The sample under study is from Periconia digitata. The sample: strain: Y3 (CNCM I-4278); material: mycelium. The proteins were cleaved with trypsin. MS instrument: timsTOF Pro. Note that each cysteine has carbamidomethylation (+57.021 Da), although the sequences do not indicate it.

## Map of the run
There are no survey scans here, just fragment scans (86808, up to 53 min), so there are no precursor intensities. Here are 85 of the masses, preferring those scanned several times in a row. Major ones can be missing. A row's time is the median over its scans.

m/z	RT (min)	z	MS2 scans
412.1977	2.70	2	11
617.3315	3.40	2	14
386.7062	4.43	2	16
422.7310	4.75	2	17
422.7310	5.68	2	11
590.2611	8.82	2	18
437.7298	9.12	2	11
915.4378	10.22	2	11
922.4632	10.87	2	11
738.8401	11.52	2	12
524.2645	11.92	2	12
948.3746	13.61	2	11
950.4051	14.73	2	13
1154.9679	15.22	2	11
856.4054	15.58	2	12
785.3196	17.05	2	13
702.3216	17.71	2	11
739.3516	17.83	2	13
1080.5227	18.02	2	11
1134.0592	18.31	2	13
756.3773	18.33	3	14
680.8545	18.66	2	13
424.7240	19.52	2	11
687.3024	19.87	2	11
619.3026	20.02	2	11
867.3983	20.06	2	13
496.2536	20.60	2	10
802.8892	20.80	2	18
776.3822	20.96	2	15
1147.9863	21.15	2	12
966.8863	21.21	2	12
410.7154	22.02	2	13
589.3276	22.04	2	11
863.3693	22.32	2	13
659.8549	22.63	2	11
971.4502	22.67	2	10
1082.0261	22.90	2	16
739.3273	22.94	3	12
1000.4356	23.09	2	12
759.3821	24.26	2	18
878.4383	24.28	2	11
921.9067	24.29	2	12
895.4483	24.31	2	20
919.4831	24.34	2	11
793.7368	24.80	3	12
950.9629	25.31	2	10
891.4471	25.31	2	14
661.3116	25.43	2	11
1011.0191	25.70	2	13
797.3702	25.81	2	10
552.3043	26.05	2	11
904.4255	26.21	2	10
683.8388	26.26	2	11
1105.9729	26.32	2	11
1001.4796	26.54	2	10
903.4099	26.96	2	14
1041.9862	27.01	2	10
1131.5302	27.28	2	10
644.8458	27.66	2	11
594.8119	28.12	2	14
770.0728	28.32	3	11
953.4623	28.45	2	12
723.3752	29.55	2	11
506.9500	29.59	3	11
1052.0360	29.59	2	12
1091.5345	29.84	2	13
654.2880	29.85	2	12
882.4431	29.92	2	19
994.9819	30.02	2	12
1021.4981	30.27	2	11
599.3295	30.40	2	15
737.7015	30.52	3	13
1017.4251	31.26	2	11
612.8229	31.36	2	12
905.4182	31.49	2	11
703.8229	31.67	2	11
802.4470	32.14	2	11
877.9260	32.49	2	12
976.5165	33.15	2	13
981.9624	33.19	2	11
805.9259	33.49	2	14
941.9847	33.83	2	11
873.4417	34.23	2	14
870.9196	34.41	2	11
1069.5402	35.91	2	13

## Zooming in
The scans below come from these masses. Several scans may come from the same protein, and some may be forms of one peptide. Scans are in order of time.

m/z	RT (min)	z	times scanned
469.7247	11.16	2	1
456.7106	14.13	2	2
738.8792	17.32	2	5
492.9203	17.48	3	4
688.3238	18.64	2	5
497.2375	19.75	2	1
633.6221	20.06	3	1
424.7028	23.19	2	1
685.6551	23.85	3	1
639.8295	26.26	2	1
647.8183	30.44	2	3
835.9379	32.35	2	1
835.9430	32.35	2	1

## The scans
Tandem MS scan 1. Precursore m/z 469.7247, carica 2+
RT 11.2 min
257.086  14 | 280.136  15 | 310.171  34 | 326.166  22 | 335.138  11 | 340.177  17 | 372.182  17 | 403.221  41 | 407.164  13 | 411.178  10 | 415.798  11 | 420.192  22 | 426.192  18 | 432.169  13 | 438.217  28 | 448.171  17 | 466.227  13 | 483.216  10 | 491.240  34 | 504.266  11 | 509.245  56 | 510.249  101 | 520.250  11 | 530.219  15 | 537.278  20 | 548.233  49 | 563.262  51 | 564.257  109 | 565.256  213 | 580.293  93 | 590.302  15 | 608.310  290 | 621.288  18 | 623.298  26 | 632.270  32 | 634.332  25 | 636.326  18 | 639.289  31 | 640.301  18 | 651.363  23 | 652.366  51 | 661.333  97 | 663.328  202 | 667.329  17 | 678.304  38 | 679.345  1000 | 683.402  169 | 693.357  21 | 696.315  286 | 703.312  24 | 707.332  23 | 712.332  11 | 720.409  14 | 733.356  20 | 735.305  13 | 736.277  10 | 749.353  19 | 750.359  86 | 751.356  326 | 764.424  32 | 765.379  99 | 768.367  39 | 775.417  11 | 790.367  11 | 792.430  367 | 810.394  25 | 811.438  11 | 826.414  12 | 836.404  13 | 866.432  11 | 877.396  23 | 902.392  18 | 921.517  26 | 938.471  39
Rank 1: ELGEAEYK
Confidence: toss-up
Explained peaks: y2+ = 310.17; y4+ = 510.25; y5-H2O+ = 621.29; y5+ = 639.29; y6-H2O+ = 678.30; y6+ = 696.32

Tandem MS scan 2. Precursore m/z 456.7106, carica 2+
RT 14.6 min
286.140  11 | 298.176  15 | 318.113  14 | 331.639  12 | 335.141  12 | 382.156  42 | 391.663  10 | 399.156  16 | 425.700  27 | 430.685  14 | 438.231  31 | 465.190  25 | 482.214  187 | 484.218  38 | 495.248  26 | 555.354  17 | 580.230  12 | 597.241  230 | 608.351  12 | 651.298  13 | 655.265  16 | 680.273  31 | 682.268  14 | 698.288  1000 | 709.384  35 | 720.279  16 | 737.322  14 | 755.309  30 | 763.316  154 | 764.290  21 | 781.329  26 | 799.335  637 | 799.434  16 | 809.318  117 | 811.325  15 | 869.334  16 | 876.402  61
Rank 1: LTTDFCR
Confidence: near certain
Explained peaks: b3-H2O+ = 298.18; y6-NH3++ = 391.66; y3-NH3+ = 465.19; y3+ = 482.21; y4-NH3+ = 580.23; y4+ = 597.24; y5-H2O+ = 680.27; y5+ = 698.29; y6-H2O+ = 781.33; y6+ = 799.34

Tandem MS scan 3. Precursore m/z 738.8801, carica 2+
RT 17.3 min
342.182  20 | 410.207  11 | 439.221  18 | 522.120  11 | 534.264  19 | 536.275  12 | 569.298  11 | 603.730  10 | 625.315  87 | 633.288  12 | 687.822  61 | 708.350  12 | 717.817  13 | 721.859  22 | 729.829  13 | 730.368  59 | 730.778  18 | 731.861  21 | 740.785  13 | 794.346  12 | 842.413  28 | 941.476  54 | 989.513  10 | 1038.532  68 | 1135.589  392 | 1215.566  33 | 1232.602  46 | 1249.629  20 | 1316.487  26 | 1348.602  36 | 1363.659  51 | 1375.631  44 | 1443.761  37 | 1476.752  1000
Rank 1: LNNPPVCIDHAVK
Confidence: near certain
Explained peaks: b3+ = 342.18; b4+ = 439.22; b5+ = 536.28; y5+ = 569.30; y11++ = 625.32; prec-NH3++ = 730.37; y7+ = 842.41; y8+ = 941.48; y9+ = 1038.53; y10+ = 1135.59; y11-NH3+ = 1232.60; y11+ = 1249.63; y12+ = 1363.66; prec+ = 1476.75

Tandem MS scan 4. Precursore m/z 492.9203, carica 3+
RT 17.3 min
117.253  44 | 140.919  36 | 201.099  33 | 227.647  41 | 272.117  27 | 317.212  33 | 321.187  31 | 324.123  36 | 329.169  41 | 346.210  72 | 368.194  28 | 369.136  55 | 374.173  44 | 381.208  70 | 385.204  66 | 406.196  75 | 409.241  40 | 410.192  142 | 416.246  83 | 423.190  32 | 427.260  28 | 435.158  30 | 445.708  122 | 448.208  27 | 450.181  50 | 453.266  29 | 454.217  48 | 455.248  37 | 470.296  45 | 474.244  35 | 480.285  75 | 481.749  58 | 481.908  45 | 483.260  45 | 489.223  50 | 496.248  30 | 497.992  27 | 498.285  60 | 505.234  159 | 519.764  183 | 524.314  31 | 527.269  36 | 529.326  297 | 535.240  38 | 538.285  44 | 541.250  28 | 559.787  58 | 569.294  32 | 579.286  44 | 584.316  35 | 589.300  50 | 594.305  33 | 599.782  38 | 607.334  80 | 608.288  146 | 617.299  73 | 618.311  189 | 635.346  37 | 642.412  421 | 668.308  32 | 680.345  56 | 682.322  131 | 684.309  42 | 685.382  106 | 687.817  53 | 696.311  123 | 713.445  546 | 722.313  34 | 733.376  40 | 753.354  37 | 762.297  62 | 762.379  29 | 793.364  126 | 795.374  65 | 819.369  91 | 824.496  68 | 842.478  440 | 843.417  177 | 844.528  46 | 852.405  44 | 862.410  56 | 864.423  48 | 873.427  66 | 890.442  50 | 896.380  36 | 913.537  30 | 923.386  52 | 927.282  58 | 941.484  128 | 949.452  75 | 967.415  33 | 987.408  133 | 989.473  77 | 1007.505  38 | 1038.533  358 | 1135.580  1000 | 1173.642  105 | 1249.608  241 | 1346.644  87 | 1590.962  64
Same neutral mass as scan 3, in a different charge state and at about the same time. The peaks in common include scan 3's y5+, y8+, y9+, y10+ and y11+.
Rank 1: LNNPPVCIDHAVK
Confidence: very likely
Explained peaks: y3+ = 317.21; y9++ = 519.76; y10-NH3++ = 559.79; y5+ = 569.29; b6-NH3+ = 618.31; b6+ = 635.35; b7+ = 795.37; b8-H2O+ = 890.44; y8+ = 941.48; y9+ = 1038.53; y10+ = 1135.58; y11+ = 1249.61; y12-NH3+ = 1346.64

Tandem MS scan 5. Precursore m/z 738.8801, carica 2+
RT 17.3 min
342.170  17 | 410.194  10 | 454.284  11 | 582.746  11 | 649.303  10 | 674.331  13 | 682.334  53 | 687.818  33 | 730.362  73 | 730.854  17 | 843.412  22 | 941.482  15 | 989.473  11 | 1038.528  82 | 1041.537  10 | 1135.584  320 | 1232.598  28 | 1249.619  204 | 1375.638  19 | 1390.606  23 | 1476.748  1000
Same precursor as scan 3 and at about the same time. The peaks in common include that scan's y8+, y9+, y10+ and y11+.
Rank 1: LNNPPVCIDHAVK
Confidence: near certain
Explained peaks: b3+ = 342.17; y4+ = 454.28; y12++ = 682.33; prec-NH3++ = 730.36; y8+ = 941.48; y9+ = 1038.53; y10+ = 1135.58; y11-NH3+ = 1232.60; y11+ = 1249.62; prec+ = 1476.75

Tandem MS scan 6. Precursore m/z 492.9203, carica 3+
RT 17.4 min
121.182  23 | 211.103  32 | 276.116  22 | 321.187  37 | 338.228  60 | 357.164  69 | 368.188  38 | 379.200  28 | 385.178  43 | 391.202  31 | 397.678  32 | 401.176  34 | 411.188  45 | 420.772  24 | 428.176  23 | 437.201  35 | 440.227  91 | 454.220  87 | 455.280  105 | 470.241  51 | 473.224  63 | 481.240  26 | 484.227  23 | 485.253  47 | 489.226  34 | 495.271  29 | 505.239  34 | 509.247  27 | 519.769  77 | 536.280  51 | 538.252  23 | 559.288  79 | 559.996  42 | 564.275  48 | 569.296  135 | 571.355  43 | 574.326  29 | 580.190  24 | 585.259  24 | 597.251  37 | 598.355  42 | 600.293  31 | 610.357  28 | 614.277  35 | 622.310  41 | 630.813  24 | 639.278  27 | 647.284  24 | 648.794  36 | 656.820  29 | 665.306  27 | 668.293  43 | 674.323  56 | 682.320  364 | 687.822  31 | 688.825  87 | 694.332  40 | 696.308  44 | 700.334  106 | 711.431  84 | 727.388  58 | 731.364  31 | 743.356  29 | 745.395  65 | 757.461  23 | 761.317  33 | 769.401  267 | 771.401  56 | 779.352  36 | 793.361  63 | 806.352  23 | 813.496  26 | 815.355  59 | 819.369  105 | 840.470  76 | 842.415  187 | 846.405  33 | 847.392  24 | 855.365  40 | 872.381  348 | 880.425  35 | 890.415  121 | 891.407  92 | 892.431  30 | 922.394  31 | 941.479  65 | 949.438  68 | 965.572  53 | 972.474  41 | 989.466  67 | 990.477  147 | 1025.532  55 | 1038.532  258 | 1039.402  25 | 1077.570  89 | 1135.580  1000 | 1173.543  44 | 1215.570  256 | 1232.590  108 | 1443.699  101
The same precursor as scan 4 and at about the same time. The peaks in common include scan 4's y5+, y8+, y9+, y9++ and y10+.
Rank 1: LNNPPVCIDHAVK
Confidence: very likely
Explained peaks: b2-NH3+ = 211.10; y10+++ = 379.20; internal PVCI = 470.24; y9++ = 519.77; b5+ = 536.28; y10-H2O++ = 559.29; y5+ = 569.30; b12-H2O++ = 656.82; internal PPVCID = 682.32; y7+ = 842.42; y8+ = 941.48; y9+ = 1038.53; y10+ = 1135.58; y11-NH3+ = 1232.59

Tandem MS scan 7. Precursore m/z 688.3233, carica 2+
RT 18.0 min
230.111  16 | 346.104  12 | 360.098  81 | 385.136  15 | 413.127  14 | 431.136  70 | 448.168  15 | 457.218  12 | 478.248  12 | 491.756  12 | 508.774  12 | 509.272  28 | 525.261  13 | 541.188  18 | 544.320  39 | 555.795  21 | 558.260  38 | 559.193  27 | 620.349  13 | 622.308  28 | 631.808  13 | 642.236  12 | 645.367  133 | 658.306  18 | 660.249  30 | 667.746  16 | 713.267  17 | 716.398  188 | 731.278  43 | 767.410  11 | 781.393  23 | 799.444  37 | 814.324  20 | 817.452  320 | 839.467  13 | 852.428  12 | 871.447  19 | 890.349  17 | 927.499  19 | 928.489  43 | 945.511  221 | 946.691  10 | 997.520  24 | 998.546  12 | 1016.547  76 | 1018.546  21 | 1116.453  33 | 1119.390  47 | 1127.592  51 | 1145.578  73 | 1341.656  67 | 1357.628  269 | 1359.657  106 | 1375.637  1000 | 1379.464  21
Rank 1: DDEAQTATFHLK
Confidence: near certain
Explained peaks: internal QT = 230.11; b3+ = 360.10; b4-H2O+ = 413.13; b4+ = 431.14; internal ATFH = 457.22; y9++ = 508.77; b5-H2O+ = 541.19; y4+ = 544.32; b5+ = 559.19; y11-NH3++ = 622.31; b6-H2O+ = 642.24; y5+ = 645.37; b6+ = 660.25; b7-H2O+ = 713.27; y6+ = 716.40; b7+ = 731.28; y7-H2O+ = 799.44; b8-H2O+ = 814.32; y7+ = 817.45; y8-H2O+ = 927.50; y8-NH3+ = 928.49; y8+ = 945.51; y9-H2O+ = 998.55; y9+ = 1016.55; b10+ = 1116.45; y10-H2O+ = 1127.59; y10+ = 1145.58; prec+ = 1375.64

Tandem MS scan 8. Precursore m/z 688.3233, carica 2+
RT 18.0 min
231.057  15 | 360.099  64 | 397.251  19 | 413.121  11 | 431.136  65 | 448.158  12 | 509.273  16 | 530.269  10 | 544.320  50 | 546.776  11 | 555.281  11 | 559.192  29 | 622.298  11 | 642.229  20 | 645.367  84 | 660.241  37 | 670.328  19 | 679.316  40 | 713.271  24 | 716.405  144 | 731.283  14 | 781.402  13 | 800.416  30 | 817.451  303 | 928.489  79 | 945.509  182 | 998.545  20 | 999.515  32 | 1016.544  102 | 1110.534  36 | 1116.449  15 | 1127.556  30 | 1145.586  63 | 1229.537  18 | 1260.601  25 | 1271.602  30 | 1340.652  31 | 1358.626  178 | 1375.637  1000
Same precursor as scan 7 and at about the same time. Recurring here: scan 7's b10+, y4+, y5+, y6+, y7+, y8+, y9+ and y10+.
Rank 1: DDEAQTATFHLK
Confidence: near certain
Explained peaks: b2+ = 231.06; b3+ = 360.10; y3+ = 397.25; b4-H2O+ = 413.12; b4+ = 431.14; y4+ = 544.32; b5+ = 559.19; y11-NH3++ = 622.30; b6-H2O+ = 642.23; y5+ = 645.37; b6+ = 660.24; prec-H2O++ = 679.32; b7-H2O+ = 713.27; y6+ = 716.41; b7+ = 731.28; y7-NH3+ = 800.42; y7+ = 817.45; y8-NH3+ = 928.49; y8+ = 945.51; y9-H2O+ = 998.55; y9-NH3+ = 999.52; y9+ = 1016.54; b10+ = 1116.45; y10-H2O+ = 1127.56; y10+ = 1145.59; b11+ = 1229.54; y11+ = 1260.60; prec+ = 1375.64

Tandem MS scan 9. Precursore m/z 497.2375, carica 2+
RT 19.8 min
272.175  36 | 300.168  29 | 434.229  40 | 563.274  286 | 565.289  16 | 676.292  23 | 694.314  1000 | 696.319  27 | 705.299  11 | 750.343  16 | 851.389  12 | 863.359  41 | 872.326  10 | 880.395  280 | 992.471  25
Rank 1: LWMESATR
Confidence: near certain
Explained peaks: a2+ = 272.18; b2+ = 300.17; y4+ = 434.23; y5+ = 563.27; y6+ = 694.31; y7-NH3+ = 863.36; y7+ = 880.40

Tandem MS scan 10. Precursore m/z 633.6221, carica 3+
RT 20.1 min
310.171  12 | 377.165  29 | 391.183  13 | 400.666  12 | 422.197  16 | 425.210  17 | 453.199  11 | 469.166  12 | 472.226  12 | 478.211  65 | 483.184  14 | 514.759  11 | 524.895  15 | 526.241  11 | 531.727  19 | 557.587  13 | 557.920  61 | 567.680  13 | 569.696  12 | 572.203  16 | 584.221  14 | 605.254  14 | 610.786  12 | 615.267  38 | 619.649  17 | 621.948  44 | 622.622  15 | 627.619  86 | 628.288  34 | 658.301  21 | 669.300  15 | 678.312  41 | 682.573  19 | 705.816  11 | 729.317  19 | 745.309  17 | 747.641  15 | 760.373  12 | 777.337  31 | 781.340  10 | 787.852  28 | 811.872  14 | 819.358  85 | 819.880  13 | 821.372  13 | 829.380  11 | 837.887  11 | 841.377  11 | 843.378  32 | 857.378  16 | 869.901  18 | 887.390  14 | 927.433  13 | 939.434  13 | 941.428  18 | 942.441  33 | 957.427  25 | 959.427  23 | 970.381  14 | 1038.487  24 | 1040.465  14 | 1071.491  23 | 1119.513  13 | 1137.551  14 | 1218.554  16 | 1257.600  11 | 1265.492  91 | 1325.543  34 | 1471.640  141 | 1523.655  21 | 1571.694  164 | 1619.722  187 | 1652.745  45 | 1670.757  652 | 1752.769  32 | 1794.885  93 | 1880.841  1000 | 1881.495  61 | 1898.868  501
Rank 1: EVVTDHFEVVEHTDDK
Confidence: near certain
Explained peaks: b3-H2O+ = 310.17; y3+ = 377.17; y7++ = 422.20; internal HTDD = 469.17; y4+ = 478.21; internal EHTD = 483.18; b5-H2O+ = 526.24; y14+++ = 557.59; y5+ = 615.27; prec-H2O+++ = 627.62; y11-H2O++ = 669.30; y11++ = 678.31; y13-H2O++ = 777.34; y7+ = 843.38; y8+ = 942.44; b8+ = 957.43; b9-H2O+ = 1038.49; y9+ = 1071.49; b10-H2O+ = 1137.55; y10+ = 1218.55; y13+ = 1571.69; b14-H2O+ = 1619.72; y14-H2O+ = 1652.75; y14+ = 1670.76; b15+ = 1752.77; prec+ = 1898.87

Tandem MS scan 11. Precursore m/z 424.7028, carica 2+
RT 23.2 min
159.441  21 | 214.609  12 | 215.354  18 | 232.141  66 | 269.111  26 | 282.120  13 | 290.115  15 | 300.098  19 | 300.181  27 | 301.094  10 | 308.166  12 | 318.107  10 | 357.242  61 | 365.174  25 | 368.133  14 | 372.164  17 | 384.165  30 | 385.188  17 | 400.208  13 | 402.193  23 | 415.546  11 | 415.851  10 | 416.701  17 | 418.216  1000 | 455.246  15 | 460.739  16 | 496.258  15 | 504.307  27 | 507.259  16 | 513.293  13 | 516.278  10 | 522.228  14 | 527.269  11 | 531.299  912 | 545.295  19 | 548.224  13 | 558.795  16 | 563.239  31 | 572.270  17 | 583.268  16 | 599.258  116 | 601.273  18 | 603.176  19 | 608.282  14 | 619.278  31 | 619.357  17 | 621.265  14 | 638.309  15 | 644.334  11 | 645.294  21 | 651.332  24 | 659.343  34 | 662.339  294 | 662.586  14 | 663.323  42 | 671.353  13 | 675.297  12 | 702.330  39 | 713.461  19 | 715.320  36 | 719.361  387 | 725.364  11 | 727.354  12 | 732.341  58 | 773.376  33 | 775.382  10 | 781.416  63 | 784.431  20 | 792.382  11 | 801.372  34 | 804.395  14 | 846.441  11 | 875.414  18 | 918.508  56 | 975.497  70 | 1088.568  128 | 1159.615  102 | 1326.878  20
Rank 1: EGMLWGR
Confidence: near certain
Explained peaks: y2+ = 232.14; a3+ = 290.12; b3-H2O+ = 300.10; b3+ = 318.11; y3-H2O+ = 400.21; y3+ = 418.22; y4+ = 531.30; b5-H2O+ = 599.26; y5+ = 662.34; y6-NH3+ = 702.33; y6+ = 719.36

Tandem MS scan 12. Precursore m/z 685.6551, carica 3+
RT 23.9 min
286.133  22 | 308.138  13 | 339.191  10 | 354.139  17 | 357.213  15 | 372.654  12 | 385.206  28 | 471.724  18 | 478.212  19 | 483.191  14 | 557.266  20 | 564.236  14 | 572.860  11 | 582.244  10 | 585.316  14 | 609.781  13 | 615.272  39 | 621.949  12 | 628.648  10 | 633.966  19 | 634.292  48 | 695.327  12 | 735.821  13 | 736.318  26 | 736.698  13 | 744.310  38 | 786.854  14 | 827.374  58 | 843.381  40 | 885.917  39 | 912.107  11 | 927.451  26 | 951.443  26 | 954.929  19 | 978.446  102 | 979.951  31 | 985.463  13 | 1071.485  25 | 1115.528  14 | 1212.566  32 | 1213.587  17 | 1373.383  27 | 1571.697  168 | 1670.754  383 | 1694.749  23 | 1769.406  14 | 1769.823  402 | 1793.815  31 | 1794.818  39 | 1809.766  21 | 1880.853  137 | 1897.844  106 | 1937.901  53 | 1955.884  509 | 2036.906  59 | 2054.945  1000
Relative to scan 10, this peptide measures about 156.10 Da heavier. Shared peaks include scan 10's y4+, y5+, y7+, y9+, y13+ and y14+.
Rank 1: VGEVVTDHFEVVEHTDDK
Confidence: near certain
Explained peaks: b3+ = 286.13; y5++ = 308.14; internal TDH = 354.14; a4+ = 357.21; y6++ = 372.65; b4+ = 385.21; y8++ = 471.72; y4+ = 478.21; b10++ = 557.27; b6+ = 585.32; y10++ = 609.78; y5+ = 615.27; y12++ = 735.82; y6+ = 744.31; y14-NH3++ = 827.37; y7+ = 843.38; b17++ = 954.93; y17++ = 978.45; y9+ = 1071.49; b11+ = 1212.57; y13+ = 1571.70; y14+ = 1670.75; y15+ = 1769.82; b16+ = 1793.82; b16+ isotope = 1794.82; y16-H2O+ = 1880.85; y17-H2O+ = 1937.90; y17+ = 1955.88; prec+ = 2054.95

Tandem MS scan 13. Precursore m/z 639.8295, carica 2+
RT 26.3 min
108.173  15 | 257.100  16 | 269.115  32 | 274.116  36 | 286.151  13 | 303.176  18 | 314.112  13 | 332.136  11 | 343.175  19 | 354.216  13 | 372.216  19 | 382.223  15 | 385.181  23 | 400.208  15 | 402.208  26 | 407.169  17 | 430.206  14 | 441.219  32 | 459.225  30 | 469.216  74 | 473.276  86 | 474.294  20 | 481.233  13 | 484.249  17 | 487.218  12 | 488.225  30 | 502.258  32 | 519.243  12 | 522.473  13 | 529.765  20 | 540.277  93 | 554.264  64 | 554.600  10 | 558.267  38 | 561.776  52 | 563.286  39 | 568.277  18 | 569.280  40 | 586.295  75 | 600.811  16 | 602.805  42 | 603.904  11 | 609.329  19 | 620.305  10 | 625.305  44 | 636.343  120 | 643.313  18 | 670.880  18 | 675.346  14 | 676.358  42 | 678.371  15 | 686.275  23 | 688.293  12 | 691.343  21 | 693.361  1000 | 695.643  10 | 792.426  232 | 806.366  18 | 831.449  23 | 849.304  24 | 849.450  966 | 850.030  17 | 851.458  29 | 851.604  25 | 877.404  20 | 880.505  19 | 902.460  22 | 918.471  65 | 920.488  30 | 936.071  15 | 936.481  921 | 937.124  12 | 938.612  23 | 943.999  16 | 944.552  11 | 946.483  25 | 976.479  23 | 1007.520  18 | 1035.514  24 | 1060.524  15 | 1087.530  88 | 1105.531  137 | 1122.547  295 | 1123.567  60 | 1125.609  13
Rank 1: GVWSGVGYAVQR
Confidence: near certain
Explained peaks: internal WS = 274.12; y2-NH3+ = 286.15; y2+ = 303.18; b3+ = 343.18; a4+ = 402.21; b4+ = 430.21; b5-H2O+ = 469.22; y4+ = 473.28; b5+ = 487.22; y10++ = 561.78; b6-H2O+ = 568.28; b6+ = 586.30; y11-NH3++ = 602.81; b7-H2O+ = 625.31; y5+ = 636.34; b7+ = 643.31; y6+ = 693.36; y7+ = 792.43; b8+ = 806.37; y8+ = 849.45; b9+ = 877.40; y9-H2O+ = 918.47; y9+ = 936.48; b10+ = 976.48; b11-NH3+ = 1087.53; y10-NH3+ = 1105.53; y10+ = 1122.55

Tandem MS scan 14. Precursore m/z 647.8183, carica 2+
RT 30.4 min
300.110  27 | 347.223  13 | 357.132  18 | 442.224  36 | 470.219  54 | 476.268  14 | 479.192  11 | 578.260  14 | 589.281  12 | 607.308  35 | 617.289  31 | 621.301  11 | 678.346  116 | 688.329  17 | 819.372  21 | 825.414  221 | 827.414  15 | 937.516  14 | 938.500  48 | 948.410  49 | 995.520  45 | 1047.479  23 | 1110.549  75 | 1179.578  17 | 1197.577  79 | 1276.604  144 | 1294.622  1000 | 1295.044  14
Rank 1: PSDGLFAMEVTK
Confidence: near certain
Explained peaks: y3+ = 347.22; b5+ = 470.22; y4+ = 476.27; internal FAME = 479.19; y5+ = 607.31; b6+ = 617.29; y6+ = 678.35; b7+ = 688.33; b8+ = 819.37; y7+ = 825.41; y8+ = 938.50; b9+ = 948.41; y9+ = 995.52; b10+ = 1047.48; y10+ = 1110.55; y11-H2O+ = 1179.58; y11+ = 1197.58; prec+ = 1294.62

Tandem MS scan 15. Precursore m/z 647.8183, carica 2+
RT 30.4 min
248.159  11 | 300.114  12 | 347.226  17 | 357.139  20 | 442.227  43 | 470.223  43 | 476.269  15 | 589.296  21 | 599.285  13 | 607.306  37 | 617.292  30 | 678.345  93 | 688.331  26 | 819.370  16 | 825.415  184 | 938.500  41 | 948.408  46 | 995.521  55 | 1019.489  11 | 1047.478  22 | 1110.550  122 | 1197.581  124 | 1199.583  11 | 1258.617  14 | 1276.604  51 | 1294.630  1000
Same precursor as scan 14 and at about the same time. The peaks in common include that scan's y4+, y5+, y6+, y7+, y8+, y9+, y10+ and y11+.
Rank 1: PSDGLFAMEVTK
Confidence: near certain
Explained peaks: y2+ = 248.16; b3+ = 300.11; y3+ = 347.23; b4+ = 357.14; a5+ = 442.23; b5+ = 470.22; y4+ = 476.27; y5-H2O+ = 589.30; y11++ = 599.29; y5+ = 607.31; b6+ = 617.29; y6+ = 678.35; b7+ = 688.33; b8+ = 819.37; y7+ = 825.42; y8+ = 938.50; b9+ = 948.41; y9+ = 995.52; a10+ = 1019.49; b10+ = 1047.48; y10+ = 1110.55; y11+ = 1197.58; prec+ = 1294.63

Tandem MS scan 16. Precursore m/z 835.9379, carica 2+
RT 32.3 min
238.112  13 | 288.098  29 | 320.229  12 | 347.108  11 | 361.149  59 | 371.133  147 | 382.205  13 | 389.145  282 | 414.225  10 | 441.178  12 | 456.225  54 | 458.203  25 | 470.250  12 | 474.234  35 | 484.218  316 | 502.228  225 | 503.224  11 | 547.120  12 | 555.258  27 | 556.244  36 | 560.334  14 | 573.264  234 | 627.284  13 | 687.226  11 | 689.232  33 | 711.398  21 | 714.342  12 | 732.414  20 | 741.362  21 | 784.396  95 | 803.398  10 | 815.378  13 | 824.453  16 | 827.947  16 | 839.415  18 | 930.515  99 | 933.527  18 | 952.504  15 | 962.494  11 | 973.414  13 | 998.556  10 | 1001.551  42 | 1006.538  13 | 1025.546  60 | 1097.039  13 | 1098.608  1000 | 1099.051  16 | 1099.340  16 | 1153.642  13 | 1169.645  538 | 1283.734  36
Rank 1: (ac)-MNTIAPAPTTATQAIK
Confidence: near certain
Explained peaks: b2+ = 288.10; a3+ = 361.15; b3-H2O+ = 371.13; b3+ = 389.15; a4+ = 474.23; b4-H2O+ = 484.22; b4+ = 502.23; b5-H2O+ = 555.26; y5+ = 560.33; b5+ = 573.26; y7+ = 732.41; y9+ = 930.52; y10+ = 1001.55; y11+ = 1098.61; y12+ = 1169.65

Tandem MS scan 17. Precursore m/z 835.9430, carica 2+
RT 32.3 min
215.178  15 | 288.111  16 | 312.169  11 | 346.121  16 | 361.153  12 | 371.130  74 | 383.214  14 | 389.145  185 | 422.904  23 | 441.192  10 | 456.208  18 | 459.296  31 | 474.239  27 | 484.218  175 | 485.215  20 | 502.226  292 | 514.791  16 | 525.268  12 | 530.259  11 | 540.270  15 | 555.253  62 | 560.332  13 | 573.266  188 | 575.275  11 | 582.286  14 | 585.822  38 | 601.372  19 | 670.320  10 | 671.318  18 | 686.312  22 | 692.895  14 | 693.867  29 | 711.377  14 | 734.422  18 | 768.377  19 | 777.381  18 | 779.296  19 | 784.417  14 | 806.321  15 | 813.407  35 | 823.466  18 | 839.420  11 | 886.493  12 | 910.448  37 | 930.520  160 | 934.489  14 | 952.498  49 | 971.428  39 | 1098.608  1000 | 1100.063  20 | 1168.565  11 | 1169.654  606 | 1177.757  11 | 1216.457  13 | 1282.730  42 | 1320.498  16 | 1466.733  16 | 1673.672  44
Same precursor as scan 16 and at about the same time. Shared peaks include scan 16's b3+, b4+, b5+, y5+, y9+, y11+ and y12+.
Rank 1: (ac)-MNTIAPAPTTATQAIK
Confidence: very likely
Explained peaks: a3+ = 361.15; b3-H2O+ = 371.13; b3+ = 389.15; y4+ = 459.30; b4-H2O+ = 484.22; b4+ = 502.23; b5-H2O+ = 555.25; y5+ = 560.33; b5+ = 573.27; b6+ = 670.32; y9+ = 930.52; y11+ = 1098.61; y12+ = 1169.65; y13+ = 1282.73

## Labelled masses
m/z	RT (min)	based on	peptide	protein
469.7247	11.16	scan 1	ELGEAEYK (uncertain)	Uncharacterized protein (A0A9W4XH93), if the peptide is right
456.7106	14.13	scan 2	LTTDFCR	Uncharacterized protein (A0A9W4XH93)
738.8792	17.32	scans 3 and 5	LNNPPVCIDHAVK	Uncharacterized protein (A0A9W4XH93)
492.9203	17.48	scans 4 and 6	LNNPPVCIDHAVK	Uncharacterized protein (A0A9W4XH93)
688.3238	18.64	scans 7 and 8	DDEAQTATFHLK	Uncharacterized protein (A0A9W4XH93)
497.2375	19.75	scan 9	LWMESATR	Uncharacterized protein (A0A9W4XH93)
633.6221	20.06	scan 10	EVVTDHFEVVEHTDDK	Uncharacterized protein (A0A9W4XH93)
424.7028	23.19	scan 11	EGMLWGR	Uncharacterized protein (A0A9W4XH93)
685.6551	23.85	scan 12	VGEVVTDHFEVVEHTDDK	Uncharacterized protein (A0A9W4XH93)
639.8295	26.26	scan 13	GVWSGVGYAVQR	Uncharacterized protein (A0A9W4XH93)
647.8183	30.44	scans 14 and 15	PSDGLFAMEVTK	Uncharacterized protein (A0A9W4XH93)
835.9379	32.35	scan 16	(ac)-MNTIAPAPTTATQAIK	Uncharacterized protein (A0A9W4XH93)
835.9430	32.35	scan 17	(ac)-MNTIAPAPTTATQAIK	Uncharacterized protein (A0A9W4XH93)

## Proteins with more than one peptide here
- Scans 2, 3, 4, 5, 6, 7, 8, 9, 10, 11, 12, 13, 14, 15, 16 and 17: 10 peptides of Uncharacterized protein (PDIGIT_LOCUS4897, A0A9W4XH93). These scans cover residues 1-16, 76-88, 103-121, 135-141, 151-168, 184-207 and 237-244 of its 248 residues. Scan 1 may belong here too.